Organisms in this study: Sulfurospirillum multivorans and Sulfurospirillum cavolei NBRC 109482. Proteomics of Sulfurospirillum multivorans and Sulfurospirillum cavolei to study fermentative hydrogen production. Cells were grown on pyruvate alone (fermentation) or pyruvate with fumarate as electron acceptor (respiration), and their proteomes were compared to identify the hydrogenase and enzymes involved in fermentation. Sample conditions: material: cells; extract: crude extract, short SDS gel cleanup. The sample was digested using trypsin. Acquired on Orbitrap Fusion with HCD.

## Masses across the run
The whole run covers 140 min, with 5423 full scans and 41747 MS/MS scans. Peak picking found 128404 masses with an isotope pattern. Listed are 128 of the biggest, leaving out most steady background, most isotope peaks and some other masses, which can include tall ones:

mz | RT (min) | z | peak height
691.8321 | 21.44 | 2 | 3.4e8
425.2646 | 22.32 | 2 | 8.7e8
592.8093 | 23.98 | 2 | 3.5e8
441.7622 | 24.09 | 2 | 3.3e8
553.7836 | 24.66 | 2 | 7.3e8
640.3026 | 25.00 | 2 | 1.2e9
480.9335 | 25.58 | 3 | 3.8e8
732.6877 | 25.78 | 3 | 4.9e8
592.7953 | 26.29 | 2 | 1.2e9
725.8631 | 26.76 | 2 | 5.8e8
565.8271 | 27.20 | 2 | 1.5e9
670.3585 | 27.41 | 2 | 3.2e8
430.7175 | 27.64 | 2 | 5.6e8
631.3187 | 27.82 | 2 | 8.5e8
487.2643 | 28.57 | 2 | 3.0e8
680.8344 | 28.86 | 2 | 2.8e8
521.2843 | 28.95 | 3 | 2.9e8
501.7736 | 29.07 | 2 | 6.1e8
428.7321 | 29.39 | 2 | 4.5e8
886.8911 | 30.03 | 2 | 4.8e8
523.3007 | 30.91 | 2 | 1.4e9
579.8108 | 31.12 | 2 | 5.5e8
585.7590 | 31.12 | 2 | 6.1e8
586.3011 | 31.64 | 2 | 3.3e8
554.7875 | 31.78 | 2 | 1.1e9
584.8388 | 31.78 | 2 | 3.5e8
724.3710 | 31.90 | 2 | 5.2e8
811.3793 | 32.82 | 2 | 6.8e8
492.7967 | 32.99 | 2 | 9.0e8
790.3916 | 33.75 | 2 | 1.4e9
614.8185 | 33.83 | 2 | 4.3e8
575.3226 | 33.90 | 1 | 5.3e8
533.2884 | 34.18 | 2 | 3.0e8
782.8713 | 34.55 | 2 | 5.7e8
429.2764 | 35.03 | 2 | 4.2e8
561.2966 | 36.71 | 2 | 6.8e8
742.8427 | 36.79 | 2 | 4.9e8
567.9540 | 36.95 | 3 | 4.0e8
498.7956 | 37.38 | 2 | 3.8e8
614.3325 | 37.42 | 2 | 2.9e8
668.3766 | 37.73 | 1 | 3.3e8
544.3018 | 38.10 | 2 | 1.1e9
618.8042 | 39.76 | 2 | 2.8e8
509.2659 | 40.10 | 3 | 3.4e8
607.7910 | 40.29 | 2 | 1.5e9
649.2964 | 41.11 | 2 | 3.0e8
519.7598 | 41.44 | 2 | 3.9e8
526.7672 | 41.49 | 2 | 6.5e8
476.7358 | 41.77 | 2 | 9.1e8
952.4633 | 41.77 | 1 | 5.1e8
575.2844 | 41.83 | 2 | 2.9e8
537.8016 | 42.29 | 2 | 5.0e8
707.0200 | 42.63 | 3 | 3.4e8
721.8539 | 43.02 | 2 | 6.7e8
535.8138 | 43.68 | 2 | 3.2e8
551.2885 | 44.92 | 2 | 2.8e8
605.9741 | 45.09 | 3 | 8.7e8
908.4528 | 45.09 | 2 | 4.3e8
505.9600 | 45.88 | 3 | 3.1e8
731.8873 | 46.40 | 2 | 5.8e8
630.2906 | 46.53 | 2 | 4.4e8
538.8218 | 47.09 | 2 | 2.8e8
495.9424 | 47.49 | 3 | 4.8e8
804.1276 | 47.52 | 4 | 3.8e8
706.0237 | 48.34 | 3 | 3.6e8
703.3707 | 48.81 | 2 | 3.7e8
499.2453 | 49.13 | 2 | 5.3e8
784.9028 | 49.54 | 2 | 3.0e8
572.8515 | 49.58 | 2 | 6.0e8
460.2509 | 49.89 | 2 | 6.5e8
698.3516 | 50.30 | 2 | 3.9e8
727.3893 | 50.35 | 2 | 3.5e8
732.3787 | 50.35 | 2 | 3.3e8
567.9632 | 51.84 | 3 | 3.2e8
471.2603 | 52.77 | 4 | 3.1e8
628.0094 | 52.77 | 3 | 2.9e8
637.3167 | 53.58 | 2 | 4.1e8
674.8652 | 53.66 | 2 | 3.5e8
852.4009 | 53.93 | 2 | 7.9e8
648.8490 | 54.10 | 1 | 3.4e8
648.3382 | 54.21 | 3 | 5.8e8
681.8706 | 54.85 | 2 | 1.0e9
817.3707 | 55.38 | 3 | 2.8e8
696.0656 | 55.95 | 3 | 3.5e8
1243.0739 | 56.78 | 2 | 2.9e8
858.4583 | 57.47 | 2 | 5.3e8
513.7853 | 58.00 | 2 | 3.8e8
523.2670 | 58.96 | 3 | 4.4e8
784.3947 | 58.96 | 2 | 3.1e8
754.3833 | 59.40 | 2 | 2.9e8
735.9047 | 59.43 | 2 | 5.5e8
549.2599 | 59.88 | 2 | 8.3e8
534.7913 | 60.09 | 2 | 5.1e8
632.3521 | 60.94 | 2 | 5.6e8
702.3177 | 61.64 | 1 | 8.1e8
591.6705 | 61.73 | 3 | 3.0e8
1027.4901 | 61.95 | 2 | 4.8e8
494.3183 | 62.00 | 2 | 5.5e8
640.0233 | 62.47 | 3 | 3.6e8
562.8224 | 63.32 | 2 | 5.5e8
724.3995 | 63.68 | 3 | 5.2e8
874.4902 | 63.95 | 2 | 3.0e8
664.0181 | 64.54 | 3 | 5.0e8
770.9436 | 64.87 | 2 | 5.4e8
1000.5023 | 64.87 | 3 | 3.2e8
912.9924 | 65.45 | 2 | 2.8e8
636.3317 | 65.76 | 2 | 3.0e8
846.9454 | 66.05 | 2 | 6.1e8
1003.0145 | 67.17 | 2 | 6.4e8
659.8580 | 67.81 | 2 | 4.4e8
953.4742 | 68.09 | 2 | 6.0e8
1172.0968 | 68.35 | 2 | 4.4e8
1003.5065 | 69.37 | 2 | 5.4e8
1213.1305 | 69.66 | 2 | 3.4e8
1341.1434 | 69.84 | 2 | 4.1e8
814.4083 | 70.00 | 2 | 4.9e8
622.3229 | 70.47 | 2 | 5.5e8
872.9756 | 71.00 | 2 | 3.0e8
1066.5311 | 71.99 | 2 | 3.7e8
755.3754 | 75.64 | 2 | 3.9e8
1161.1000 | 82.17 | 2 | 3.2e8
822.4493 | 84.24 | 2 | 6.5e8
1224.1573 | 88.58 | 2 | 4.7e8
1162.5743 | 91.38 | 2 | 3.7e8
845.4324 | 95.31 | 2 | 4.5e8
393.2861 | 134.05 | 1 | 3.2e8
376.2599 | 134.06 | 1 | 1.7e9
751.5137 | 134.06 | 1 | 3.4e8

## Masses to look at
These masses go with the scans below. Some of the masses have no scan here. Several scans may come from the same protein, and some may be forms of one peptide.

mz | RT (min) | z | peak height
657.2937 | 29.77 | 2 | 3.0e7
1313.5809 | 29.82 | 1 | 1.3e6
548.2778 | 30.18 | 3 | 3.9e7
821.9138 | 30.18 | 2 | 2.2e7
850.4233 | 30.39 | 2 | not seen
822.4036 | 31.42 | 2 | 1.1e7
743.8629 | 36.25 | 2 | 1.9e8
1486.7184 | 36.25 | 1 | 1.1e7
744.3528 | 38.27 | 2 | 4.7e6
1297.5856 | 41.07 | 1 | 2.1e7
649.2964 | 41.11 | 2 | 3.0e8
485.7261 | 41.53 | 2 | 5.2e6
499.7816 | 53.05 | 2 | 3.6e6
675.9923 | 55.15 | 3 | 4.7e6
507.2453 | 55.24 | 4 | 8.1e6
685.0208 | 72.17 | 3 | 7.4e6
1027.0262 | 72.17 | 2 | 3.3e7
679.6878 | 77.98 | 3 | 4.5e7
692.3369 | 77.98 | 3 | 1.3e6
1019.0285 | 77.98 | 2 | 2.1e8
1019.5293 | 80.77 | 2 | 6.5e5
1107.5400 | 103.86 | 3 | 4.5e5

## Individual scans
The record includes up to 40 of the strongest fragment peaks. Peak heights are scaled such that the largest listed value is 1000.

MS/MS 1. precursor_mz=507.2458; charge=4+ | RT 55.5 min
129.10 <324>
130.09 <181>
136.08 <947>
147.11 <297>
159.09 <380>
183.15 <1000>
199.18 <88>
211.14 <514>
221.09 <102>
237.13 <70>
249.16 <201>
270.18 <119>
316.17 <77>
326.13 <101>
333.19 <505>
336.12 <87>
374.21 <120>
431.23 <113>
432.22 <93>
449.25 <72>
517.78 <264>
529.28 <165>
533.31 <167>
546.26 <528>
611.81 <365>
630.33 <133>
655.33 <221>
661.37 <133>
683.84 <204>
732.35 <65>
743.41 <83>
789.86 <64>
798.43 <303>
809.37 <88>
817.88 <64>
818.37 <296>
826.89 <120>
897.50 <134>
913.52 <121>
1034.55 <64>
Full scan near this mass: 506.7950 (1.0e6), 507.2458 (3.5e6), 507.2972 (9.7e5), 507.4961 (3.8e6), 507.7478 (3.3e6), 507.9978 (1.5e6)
Ions assigned: y1-H2O = 129.10, y1-NH3 = 130.09, immonium Y = 136.08, y1 = 147.11, immonium W = 159.09, a2 = 183.15, b2 = 211.14, int YG = 221.09, int HV = 237.13, y2-NH3 = 316.17, int GMH = 326.13, y2 = 333.19, int YGD = 336.12, b3 = 374.21, b4 = 431.23, y7^2 = 449.25, y8^2 = 517.78, y4 = 533.31, b5 = 546.26, y10^2 = 611.81, y11^2 = 655.33, y5 = 661.37, y12^2 = 683.84, y13-NH3^2 = 732.35, y14-NH3^2 = 789.86, y6 = 798.43, y15-H2O^2 = 817.88, y15-NH3^2 = 818.37, y15^2 = 826.89, y7 = 897.50, y8 = 1034.55
Shortlist:
1) PLYGDNGSGMHVHQSIWK, near certain, 99%
Protein: Glutamine synthetase (glnA, A0AA86E056)

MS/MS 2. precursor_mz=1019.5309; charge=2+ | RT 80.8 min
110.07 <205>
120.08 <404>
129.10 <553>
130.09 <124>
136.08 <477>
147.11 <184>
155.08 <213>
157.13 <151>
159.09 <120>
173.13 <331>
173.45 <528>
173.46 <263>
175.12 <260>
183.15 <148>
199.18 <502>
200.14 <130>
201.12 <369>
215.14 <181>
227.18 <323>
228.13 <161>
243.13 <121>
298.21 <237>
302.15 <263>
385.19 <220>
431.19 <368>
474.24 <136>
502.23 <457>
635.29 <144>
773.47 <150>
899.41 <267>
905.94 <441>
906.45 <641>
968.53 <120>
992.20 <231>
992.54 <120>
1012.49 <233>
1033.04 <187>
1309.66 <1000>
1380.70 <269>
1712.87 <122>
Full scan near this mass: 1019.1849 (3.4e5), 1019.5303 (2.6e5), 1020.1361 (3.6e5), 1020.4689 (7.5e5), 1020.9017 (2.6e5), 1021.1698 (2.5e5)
Ions assigned: immonium F = 120.08, immonium Y = 136.08, y1 = 175.12, a2 = 199.18, b2 = 227.18, int PGF = 302.15, int PGFE = 431.19, int PGFEA = 502.23, y5 = 635.29, y7 = 899.41, y16^2 = 905.94, y16^2 iso1 = 906.45, y8 = 1012.49, y11 = 1309.66, y12 = 1380.70
Shortlist:
1) LIPGFEAPSILTYSMQNR picked at isotope +1, very likely, 90%
Protein: Glutamine synthetase (glnA, A0AA86E056)

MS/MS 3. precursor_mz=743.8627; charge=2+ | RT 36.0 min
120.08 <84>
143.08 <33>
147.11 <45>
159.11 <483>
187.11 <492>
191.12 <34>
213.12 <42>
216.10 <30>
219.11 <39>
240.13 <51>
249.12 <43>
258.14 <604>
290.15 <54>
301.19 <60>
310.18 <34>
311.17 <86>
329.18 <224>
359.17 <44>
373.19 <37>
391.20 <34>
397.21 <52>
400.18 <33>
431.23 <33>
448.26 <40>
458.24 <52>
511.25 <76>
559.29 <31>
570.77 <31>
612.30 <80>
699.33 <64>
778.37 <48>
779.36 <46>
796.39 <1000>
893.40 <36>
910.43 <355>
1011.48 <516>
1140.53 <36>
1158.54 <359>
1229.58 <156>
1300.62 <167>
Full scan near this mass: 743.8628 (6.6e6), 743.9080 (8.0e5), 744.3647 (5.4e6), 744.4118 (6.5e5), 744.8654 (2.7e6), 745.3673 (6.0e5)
Ions assigned: immonium F = 120.08, int AA = 143.08, y1 = 147.11, a2 = 159.11, b2 = 187.11, int AF-CO = 191.12, int TN = 216.10, int AF = 219.11, b3-H2O = 240.13, int FT = 249.12, b3 = 258.14, int AAF = 290.15, a4 = 301.19, y2 = 310.18, b4-H2O = 311.17, b4 = 329.18, int AAFT = 391.20, y3 = 397.21, int TNPS = 400.18, b5-H2O = 458.24, y4 = 511.25, b6-H2O = 559.29, y10-H2O^2 = 570.77, y5 = 612.30, y6 = 699.33, y7-H2O = 778.37, y7-NH3 = 779.36, y7 = 796.39, y8-NH3 = 893.40, y8 = 910.43, y9 = 1011.48, y10-H2O = 1140.53, y10 = 1158.54, y11 = 1229.58, y12 = 1300.62
Shortlist:
1) SVAAFTNPSTNSYK, near certain, 99%
Protein: Glutamine synthetase (glnA, A0AA86E056)

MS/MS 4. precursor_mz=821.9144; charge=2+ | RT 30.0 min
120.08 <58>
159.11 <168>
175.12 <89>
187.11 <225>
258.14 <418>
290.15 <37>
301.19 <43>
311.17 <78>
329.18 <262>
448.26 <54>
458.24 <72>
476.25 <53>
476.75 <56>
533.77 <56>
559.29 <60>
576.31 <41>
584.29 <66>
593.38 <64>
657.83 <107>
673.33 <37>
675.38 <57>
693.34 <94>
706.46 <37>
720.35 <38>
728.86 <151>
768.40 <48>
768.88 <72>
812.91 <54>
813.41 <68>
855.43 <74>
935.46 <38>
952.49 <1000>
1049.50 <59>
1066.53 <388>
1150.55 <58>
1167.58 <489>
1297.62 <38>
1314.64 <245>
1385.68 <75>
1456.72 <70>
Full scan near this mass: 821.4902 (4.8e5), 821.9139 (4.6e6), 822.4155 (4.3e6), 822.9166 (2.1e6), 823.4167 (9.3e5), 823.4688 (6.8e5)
Relative to scan 3, the neutral mass is about 156.10 Da heavier. Recurring here: that scan's b2, b3 and b4. Moved by the same mass: scan 3's y5 to 768.40 (y6 here), y6 to 855.43 (y7 here), y7 to 952.49 (y8 here), y8 to 1066.53 (y9 here), y9 to 1167.58 (y10 here).
Ions assigned: immonium F = 120.08, a2 = 159.11, y1 = 175.12, b2 = 187.11, b3 = 258.14, int AAF = 290.15, a4 = 301.19, b4-H2O = 311.17, b4 = 329.18, a5 = 448.26, b5-H2O = 458.24, b5 = 476.25, y8^2 = 476.75, y9^2 = 533.77, b6-H2O = 559.29, y10^2 = 584.29, y11^2 = 657.83, b7-H2O = 673.33, y12^2 = 693.34, y13-NH3^2 = 720.35, y13^2 = 728.86, y6 = 768.40, precursor-H2O^2 = 812.91, precursor-NH3^2 = 813.41, y7 = 855.43, y8-NH3 = 935.46, y8 = 952.49, y9-NH3 = 1049.50, y9 = 1066.53, y10-NH3 = 1150.55, y10 = 1167.58, y11-NH3 = 1297.62, y11 = 1314.64, y12 = 1385.68, y13 = 1456.72
Shortlist:
1) SVAAFTNPSTNSYKR, near certain, 99%
Protein: Glutamine synthetase (glnA, A0AA86E056)

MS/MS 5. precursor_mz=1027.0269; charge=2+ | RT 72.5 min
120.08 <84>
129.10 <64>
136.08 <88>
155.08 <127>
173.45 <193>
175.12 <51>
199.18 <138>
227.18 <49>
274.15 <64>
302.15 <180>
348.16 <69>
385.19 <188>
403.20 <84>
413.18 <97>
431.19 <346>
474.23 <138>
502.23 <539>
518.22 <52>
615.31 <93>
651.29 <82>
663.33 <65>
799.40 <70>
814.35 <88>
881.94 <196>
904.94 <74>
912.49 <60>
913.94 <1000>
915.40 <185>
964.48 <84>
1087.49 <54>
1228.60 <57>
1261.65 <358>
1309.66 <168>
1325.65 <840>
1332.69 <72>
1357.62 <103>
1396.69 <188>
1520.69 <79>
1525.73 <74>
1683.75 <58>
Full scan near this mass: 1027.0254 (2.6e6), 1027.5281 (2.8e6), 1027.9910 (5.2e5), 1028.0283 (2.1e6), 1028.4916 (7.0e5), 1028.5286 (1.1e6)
Ions assigned: immonium F = 120.08, immonium Y = 136.08, int PG = 155.08, y1 = 175.12, a2 = 199.18, b2 = 227.18, int PGF = 302.15, int FEA = 348.16, int PGFE = 431.19, int PGFEA = 502.23, y5 = 651.29, y11^2 = 663.33, y6 = 814.35, y16-CH4SO^2 = 881.94, y16-H2O^2 = 904.94, b9 = 912.49, y16^2 = 913.94, y7 = 915.40, y8-CH4SO = 964.48, y10 = 1228.60, y11-CH4SO = 1261.65, y11 = 1325.65, y12-CH4SO = 1332.69, y12 = 1396.69, y13 = 1525.73
Shortlist:
1) LIPGFEAPSILTYSM[Oxidation]QNR, near certain, 99%
Protein: Glutamine synthetase (glnA, A0AA86E056)
Probably co-isolated: IGTVYYGNVEYYMQPTR/2 at m/z 1027.49, with y8 = 1087.49, y11 = 1357.62, y12 = 1520.69, y13 = 1683.75

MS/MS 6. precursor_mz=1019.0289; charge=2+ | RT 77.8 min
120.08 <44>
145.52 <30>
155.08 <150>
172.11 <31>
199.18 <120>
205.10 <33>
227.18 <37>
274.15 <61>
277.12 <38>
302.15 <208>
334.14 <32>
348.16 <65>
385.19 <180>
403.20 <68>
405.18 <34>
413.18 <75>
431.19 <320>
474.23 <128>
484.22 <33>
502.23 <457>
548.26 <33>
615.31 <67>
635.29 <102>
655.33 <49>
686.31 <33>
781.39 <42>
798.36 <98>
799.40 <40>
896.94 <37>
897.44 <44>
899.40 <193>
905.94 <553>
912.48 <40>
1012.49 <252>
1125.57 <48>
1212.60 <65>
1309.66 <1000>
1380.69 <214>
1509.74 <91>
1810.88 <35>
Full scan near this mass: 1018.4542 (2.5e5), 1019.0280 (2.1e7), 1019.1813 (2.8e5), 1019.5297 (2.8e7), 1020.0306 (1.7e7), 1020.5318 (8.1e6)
Compared with scan 5, the neutral mass is about 16.00 Da lighter. Shared peaks include that scan's b2 and b9. Shifted by that mass: that scan's y5 to 635.29, y6 to 798.36, y7 to 899.40, y10 to 1212.60, y11 to 1309.66.
Ions assigned: immonium F = 120.08, int PG = 155.08, a2 = 199.18, int GF = 205.10, b2 = 227.18, int FE = 277.12, int PGF = 302.15, int GFE = 334.14, int FEA = 348.16, int GFEA = 405.18, int PGFE = 431.19, int PGFEA = 502.23, y4 = 548.26, y5 = 635.29, y11^2 = 655.33, y6 = 798.36, y16-H2O^2 = 896.94, y16-NH3^2 = 897.44, y7 = 899.40, y16^2 = 905.94, b9 = 912.48, y8 = 1012.49, y9 = 1125.57, y10 = 1212.60, y11 = 1309.66, y12 = 1380.69, y13 = 1509.74, y16 = 1810.88
Shortlist:
1) LIPGFEAPSILTYSMQNR, near certain, 99%
Protein: Glutamine synthetase (glnA, A0AA86E056)

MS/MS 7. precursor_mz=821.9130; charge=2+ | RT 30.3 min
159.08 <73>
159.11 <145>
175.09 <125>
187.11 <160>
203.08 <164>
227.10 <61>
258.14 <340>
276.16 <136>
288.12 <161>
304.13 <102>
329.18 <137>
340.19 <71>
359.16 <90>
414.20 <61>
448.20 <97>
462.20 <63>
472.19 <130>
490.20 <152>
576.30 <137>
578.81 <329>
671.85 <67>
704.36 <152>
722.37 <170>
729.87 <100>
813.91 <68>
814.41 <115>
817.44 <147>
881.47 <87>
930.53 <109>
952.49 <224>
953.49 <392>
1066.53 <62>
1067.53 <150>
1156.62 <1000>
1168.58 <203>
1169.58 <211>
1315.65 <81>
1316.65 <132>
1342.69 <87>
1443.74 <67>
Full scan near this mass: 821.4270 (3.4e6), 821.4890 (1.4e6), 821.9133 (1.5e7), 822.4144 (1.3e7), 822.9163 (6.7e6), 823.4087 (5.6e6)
The same precursor as scan 4 and at about the same time. The peaks in common include scan 4's b2, b3, b4, y8 and y9.
Ions assigned: a2 = 159.11, b2 = 187.11, b3 = 258.14, b4 = 329.18, y8 = 952.49, y9 = 1066.53
Shortlist:
1) SVAAFTNPSTNSYKR, very likely, 90%
Protein: Glutamine synthetase (glnA, A0AA86E056)

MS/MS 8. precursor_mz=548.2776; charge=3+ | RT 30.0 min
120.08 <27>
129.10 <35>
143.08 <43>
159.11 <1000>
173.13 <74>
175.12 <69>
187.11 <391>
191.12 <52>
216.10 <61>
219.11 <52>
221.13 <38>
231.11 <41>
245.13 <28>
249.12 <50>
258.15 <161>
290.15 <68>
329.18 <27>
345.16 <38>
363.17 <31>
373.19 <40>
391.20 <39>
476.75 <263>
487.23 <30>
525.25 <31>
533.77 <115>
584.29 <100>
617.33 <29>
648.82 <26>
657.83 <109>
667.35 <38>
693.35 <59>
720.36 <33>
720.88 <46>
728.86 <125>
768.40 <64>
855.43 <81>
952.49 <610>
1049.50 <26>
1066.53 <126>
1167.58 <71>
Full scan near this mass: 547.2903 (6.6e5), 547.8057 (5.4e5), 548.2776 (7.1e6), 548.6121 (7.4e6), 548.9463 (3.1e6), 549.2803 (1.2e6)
Same neutral mass as scan 7, in a different charge state and at about the same time. The peaks in common include that scan's b2, b3, b4, y8 and y9.
Ions assigned: immonium F = 120.08, int AA = 143.08, a2 = 159.11, y1 = 175.12, b2 = 187.11, int AF-CO = 191.12, int TN = 216.10, int AF = 219.11, int FT-CO = 221.13, int FT-H2O = 231.11, int FT = 249.12, b3 = 258.15, int AAF = 290.15, b4 = 329.18, int FTN-H2O = 345.16, int FTN = 363.17, int AAFT = 391.20, y8^2 = 476.75, y9-NH3^2 = 525.25, y9^2 = 533.77, y10^2 = 584.29, y11-H2O^2 = 648.82, y11^2 = 657.83, y5 = 667.35, y12^2 = 693.35, y13-NH3^2 = 720.36, y13^2 = 728.86, y6 = 768.40, y7 = 855.43, y8 = 952.49, y9-NH3 = 1049.50, y9 = 1066.53, y10 = 1167.58
Shortlist:
1) SVAAFTNPSTNSYKR, near certain, 99%
Protein: Glutamine synthetase (glnA, A0AA86E056)

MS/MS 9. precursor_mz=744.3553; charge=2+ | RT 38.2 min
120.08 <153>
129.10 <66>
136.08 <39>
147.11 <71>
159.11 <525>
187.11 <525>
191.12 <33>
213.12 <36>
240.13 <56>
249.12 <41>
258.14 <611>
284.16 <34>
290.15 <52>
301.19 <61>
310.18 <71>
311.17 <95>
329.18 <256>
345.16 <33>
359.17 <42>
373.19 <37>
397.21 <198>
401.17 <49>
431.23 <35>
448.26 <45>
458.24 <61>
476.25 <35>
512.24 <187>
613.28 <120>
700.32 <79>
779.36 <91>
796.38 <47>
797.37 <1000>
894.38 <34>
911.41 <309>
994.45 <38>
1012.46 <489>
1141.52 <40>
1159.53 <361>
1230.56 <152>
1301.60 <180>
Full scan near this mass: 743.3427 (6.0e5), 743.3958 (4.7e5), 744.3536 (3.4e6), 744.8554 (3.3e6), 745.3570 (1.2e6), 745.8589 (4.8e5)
Relative to scan 3, the neutral mass is about 0.99 Da heavier. Shared peaks include scan 3's b2, b3, b4, y1, y2 and y3. Moved by the same mass: that scan's y4 to 512.24, y5 to 613.28, y6 to 700.32, y7 to 797.37, y8 to 911.41.
Ions assigned: immonium F = 120.08, y1-H2O = 129.10, immonium Y = 136.08, y1 = 147.11, a2 = 159.11, b2 = 187.11, b3-H2O = 240.13, int FT = 249.12, b3 = 258.14, int AAF = 290.15, a4 = 301.19, y2 = 310.18, b4-H2O = 311.17, b4 = 329.18, y3 = 397.21, int PSTN[Deamidated] = 401.17, a5 = 448.26, b5-H2O = 458.24, b5 = 476.25, y4 = 512.24, y5 = 613.28, y6 = 700.32, y7-H2O = 779.36, y7 = 797.37, y8-NH3 = 894.38, y8 = 911.41, y9-H2O = 994.45, y9 = 1012.46, y10-H2O = 1141.52, y10 = 1159.53, y11 = 1230.56, y12 = 1301.60
Shortlist:
1) SVAAFTNPSTN[Deamidated]SYK, near certain, 99%
Protein: Glutamine synthetase (glnA, A0AA86E056)

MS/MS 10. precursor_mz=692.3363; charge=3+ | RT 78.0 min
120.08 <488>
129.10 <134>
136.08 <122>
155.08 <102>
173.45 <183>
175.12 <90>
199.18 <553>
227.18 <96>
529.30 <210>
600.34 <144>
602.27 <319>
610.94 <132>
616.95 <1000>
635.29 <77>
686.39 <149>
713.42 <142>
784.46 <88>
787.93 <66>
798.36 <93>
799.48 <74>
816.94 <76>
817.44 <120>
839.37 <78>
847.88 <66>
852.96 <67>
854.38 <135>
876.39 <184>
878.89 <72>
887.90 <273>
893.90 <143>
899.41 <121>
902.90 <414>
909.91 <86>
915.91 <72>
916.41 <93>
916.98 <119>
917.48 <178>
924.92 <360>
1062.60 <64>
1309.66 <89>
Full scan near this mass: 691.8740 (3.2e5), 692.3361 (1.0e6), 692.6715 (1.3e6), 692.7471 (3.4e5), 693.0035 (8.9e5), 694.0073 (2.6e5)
Ions assigned: immonium F = 120.08, immonium Y = 136.08, y1 = 175.12, a2 = 199.18, b2 = 227.18, y16^3 = 616.95, y5 = 635.29, y6 = 798.36, y14-NH3^2 = 839.37, y14^2 = 847.88, y15^2 = 876.39, y7 = 899.41, y16-H2O^2 = 915.91, y16-NH3^2 = 916.41, y16^2 = 924.92, y11 = 1309.66
Shortlist:
1) LIPGFEAPSILTYSMQNR and a calcium ion in place of two protons (+37.947 Da), position not fixed by the fragments, toss-up, 40%
Protein: Glutamine synthetase (glnA, A0AA86E056), if the peptide is right

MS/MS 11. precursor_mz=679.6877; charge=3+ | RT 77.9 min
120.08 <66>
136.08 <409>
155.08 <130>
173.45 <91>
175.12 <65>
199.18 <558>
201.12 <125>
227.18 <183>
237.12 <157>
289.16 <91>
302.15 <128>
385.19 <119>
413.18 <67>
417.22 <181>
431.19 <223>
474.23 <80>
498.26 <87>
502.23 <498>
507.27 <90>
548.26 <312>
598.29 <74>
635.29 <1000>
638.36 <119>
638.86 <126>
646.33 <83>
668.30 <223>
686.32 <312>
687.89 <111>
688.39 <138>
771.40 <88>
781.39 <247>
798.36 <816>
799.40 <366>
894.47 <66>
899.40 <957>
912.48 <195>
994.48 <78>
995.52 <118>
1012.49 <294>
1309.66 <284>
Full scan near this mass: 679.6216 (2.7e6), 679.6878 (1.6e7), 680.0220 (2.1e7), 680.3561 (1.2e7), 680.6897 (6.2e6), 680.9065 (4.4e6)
The same neutral mass as scan 6, in a different charge state and at about the same time. The peaks in common include scan 6's b2, b9, y4, y5, y6, y7, y8 and y11.
Ions assigned: immonium F = 120.08, immonium Y = 136.08, int PG = 155.08, y1 = 175.12, a2 = 199.18, int SI = 201.12, b2 = 227.18, y2 = 289.16, int PGF = 302.15, y3 = 417.22, int PGFE = 431.19, int PGFEA = 502.23, y4 = 548.26, y10-NH3^2 = 598.29, y5 = 635.29, y11-H2O^2 = 646.33, y6 = 798.36, b9-H2O = 894.47, y7 = 899.40, b9 = 912.48, y8-H2O = 994.48, y8 = 1012.49, y11 = 1309.66
Shortlist:
1) LIPGFEAPSILTYSMQNR, near certain, 99%
Protein: Glutamine synthetase (glnA, A0AA86E056)

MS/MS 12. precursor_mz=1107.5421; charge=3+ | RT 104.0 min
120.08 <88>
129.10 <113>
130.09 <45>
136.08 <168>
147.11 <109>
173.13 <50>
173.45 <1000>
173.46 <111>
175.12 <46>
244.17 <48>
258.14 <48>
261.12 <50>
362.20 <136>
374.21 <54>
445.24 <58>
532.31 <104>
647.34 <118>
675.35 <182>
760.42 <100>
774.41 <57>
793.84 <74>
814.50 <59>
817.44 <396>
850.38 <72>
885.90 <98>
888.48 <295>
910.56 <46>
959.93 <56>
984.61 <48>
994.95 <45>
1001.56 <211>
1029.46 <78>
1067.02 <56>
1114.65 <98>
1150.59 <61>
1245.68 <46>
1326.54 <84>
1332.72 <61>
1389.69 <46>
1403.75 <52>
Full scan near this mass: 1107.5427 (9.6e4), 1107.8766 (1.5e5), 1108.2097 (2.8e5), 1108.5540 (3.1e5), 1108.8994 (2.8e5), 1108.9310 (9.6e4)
Ions assigned: immonium F = 120.08, y1-H2O = 129.10, y1-NH3 = 130.09, immonium Y = 136.08, y1 = 147.11, y5-NH3^2 = 258.14, int PY = 261.12, y3 = 362.20, int PYL = 374.21, int PYLA = 445.24, y5 = 532.31, y6 = 647.34, y7 = 760.42, b13^2 = 793.84, y8 = 817.44, b14^2 = 850.38, b15^2 = 885.90, y9 = 888.48, b17^2 = 994.95, y10 = 1001.56, b18-H2O^2 = 1029.46, y11 = 1114.65, y12 = 1245.68, b11 = 1326.54, y13 = 1332.72, y14 = 1403.75
Shortlist:
1) VEM[Oxidation]RFPDSTSC[Carbamidomethyl]PYLAFASMLLAGIDGINTK, near certain, 99%
Protein: Glutamine synthetase (glnA, A0AA86E056)

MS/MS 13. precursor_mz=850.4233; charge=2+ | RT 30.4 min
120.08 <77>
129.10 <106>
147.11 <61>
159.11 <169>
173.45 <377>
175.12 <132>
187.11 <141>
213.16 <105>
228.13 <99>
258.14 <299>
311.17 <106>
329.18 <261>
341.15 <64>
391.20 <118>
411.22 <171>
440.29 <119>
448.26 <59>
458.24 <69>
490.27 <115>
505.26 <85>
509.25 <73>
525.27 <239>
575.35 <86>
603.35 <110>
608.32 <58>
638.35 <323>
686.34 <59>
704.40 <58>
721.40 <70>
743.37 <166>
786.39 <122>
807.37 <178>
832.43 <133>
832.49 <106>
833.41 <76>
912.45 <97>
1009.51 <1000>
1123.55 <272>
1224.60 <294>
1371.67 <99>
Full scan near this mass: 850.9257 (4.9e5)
Against scan 4, this peptide measures about 57.02 Da heavier. Recurring here: scan 4's b2, b3, b4 and y1. Shifted by that mass, divided by the ion's charge: scan 4's y7 to 912.45, y8 to 1009.51, y8^2 to 505.26, y9 to 1123.55, y10 to 1224.60.
Ions assigned: immonium F = 120.08, a2 = 159.11, y1 = 175.12, b2 = 187.11, b3 = 258.14, b4-H2O = 311.17, b4 = 329.18, int AAFT = 391.20, b5-H2O = 458.24, y8^2 = 505.26, y11^2 = 686.34, y7 = 912.45, y8 = 1009.51, y9 = 1123.55, y10 = 1224.60, y11 = 1371.67
Shortlist:
1) SVAAFTNPSTNSYK[Carbamidomethyl]R, likely, 70%
Protein: Glutamine synthetase (glnA, A0AA86E056), if the peptide is right

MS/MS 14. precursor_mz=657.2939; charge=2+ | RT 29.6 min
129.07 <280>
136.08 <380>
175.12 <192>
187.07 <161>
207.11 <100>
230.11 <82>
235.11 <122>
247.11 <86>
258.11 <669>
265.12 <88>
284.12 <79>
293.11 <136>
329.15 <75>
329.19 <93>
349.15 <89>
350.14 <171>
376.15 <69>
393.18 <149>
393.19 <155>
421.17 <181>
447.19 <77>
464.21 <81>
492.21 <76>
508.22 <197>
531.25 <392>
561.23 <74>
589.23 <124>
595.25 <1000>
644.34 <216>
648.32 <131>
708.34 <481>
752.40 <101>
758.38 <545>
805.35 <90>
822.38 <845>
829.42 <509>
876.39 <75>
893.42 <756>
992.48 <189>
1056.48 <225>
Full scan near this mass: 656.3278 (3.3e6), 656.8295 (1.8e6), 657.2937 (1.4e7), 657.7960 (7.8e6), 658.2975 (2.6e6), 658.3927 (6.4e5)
Ions assigned: b2 = 129.07, immonium Y = 136.08, y1 = 175.12, int GE = 187.07, int YA-CO = 207.11, a3 = 230.11, int YA = 235.11, b3 = 258.11, int EY-CO = 265.12, int EY = 293.11, y3-CH4SO = 329.19, int YAN = 349.15, int GEY = 350.14, a4 = 393.18, y3 = 393.19, b4 = 421.17, a5 = 464.21, b5 = 492.21, y4 = 508.22, y5-CH4SO = 531.25, b6-NH3 = 589.23, y5 = 595.25, y6-CH4SO = 644.34, y6 = 708.34, y7-CH4SO = 758.38, y7-NH3 = 805.35, y7 = 822.38, y8-CH4SO = 829.42, y8-NH3 = 876.39, y8 = 893.42, y9-CH4SO = 992.48, y9 = 1056.48
Shortlist:
1) AGEYANLSDM[Oxidation]AR, near certain, 99%
Protein: Glutamine synthetase (glnA, A0AA86E056)

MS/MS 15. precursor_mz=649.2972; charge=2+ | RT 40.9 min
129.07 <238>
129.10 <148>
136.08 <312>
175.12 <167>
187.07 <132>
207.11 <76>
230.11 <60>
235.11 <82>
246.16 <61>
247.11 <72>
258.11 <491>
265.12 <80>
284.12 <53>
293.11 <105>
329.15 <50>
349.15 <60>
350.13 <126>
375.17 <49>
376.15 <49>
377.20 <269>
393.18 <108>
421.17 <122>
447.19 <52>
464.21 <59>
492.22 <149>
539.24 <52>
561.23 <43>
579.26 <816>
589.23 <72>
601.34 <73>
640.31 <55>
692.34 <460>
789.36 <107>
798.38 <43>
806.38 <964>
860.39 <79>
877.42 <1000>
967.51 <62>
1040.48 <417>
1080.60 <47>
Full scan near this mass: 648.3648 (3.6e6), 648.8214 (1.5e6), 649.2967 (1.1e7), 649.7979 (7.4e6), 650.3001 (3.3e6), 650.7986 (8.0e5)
Compared with scan 14, the neutral mass is about 15.99 Da lighter. Shared peaks include that scan's b2, b3, b4 and y1. Moved by the same mass: scan 14's y3 to 377.20, y4 to 492.22, y5 to 579.26, y6 to 692.34, y7 to 806.38.
Ions assigned: b2 = 129.07, immonium Y = 136.08, y1 = 175.12, int GE = 187.07, int YA-CO = 207.11, a3 = 230.11, int YA = 235.11, y2 = 246.16, b3 = 258.11, int EY-CO = 265.12, int EY = 293.11, int YAN = 349.15, int GEY = 350.13, y3 = 377.20, a4 = 393.18, b4 = 421.17, int LSDM = 447.19, y4 = 492.22, y5 = 579.26, b6-NH3 = 589.23, y6 = 692.34, y7-NH3 = 789.36, y7 = 806.38, y8-NH3 = 860.39, y8 = 877.42, y9 = 1040.48
Shortlist:
1) AGEYANLSDMAR, near certain, 99%
Protein: Glutamine synthetase (glnA, A0AA86E056)

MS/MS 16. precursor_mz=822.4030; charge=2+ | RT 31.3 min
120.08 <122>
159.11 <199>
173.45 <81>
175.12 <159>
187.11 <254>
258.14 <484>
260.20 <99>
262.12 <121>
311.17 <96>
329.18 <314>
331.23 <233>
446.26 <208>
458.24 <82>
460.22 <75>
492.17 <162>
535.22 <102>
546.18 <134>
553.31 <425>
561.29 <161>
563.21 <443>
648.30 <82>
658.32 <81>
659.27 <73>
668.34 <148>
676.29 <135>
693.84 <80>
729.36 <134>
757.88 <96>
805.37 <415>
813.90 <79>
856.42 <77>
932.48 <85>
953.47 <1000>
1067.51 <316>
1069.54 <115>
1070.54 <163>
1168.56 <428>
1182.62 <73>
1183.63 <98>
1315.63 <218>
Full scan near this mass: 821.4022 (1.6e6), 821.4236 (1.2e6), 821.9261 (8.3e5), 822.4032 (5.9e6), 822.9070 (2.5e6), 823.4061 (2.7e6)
Against scan 4, this peptide measures about 0.98 Da heavier. The peaks in common include scan 4's b2, b3, b4 and y1. Shifted by that mass: that scan's y7 to 856.42, y8 to 953.47, y9 to 1067.51, y10 to 1168.56, y11 to 1315.63.
Ions assigned: immonium F = 120.08, a2 = 159.11, y1 = 175.12, b2 = 187.11, b3 = 258.14, b4-H2O = 311.17, b4 = 329.18, b5-H2O = 458.24, int FTNP = 460.22, y4 = 553.31, y11^2 = 658.32, y5 = 668.34, y12^2 = 693.84, y13^2 = 729.36, precursor-NH3^2 = 813.90, y7 = 856.42, y8 = 953.47, y9 = 1067.51, y10 = 1168.56, y11 = 1315.63
Shortlist:
1) SVAAFTNPSTN[Deamidated]SYKR, near certain, 99%
Protein: Glutamine synthetase (glnA, A0AA86E056)

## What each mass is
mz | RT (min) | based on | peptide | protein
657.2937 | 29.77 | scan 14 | AGEYANLSDM[Oxidation]AR | glnA
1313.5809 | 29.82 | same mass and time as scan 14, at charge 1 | AGEYANLSDM[Oxidation]AR | glnA
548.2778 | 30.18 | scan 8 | SVAAFTNPSTNSYKR | glnA
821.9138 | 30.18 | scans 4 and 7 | SVAAFTNPSTNSYKR | glnA
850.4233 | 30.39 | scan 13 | SVAAFTNPSTNSYK[Carbamidomethyl]R (uncertain) | glnA, if the peptide is right
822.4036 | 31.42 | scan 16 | SVAAFTNPSTN[Deamidated]SYKR | glnA
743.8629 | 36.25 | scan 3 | SVAAFTNPSTNSYK | glnA
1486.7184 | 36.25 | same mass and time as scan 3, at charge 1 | SVAAFTNPSTNSYK | glnA
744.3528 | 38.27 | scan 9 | SVAAFTNPSTN[Deamidated]SYK | glnA
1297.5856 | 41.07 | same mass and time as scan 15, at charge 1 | AGEYANLSDMAR | glnA
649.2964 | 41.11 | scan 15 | AGEYANLSDMAR | glnA
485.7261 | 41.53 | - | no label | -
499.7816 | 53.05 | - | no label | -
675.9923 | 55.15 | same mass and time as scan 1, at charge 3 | PLYGDNGSGMHVHQSIWK | glnA
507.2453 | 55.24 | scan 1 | PLYGDNGSGMHVHQSIWK | glnA
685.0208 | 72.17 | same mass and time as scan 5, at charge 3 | LIPGFEAPSILTYSM[Oxidation]QNR | glnA
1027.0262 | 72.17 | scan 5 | LIPGFEAPSILTYSM[Oxidation]QNR | glnA
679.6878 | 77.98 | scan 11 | LIPGFEAPSILTYSMQNR | glnA
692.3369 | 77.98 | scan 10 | LIPGFEAPSILTYSMQNR with a calcium ion in place of two protons (+37.947 Da) (unlocalised) (only a guess) | glnA, if the peptide is right
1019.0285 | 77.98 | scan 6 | LIPGFEAPSILTYSMQNR | glnA
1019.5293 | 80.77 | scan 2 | LIPGFEAPSILTYSMQNR picked at isotope +1 | glnA
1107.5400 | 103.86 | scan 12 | VEM[Oxidation]RFPDSTSC[Carbamidomethyl]PYLAFASMLLAGIDGINTK | glnA

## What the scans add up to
- Scans 1, 2, 3, 4, 5, 6, 7, 8, 9, 11, 12, 14, 15 and 16: 6 peptides of Glutamine synthetase (glnA, A0AA86E056). These scans cover residues 265-282, 291-302, 314-346 and 363-392 of its 476 residues. Scans 10 and 13 may belong here too.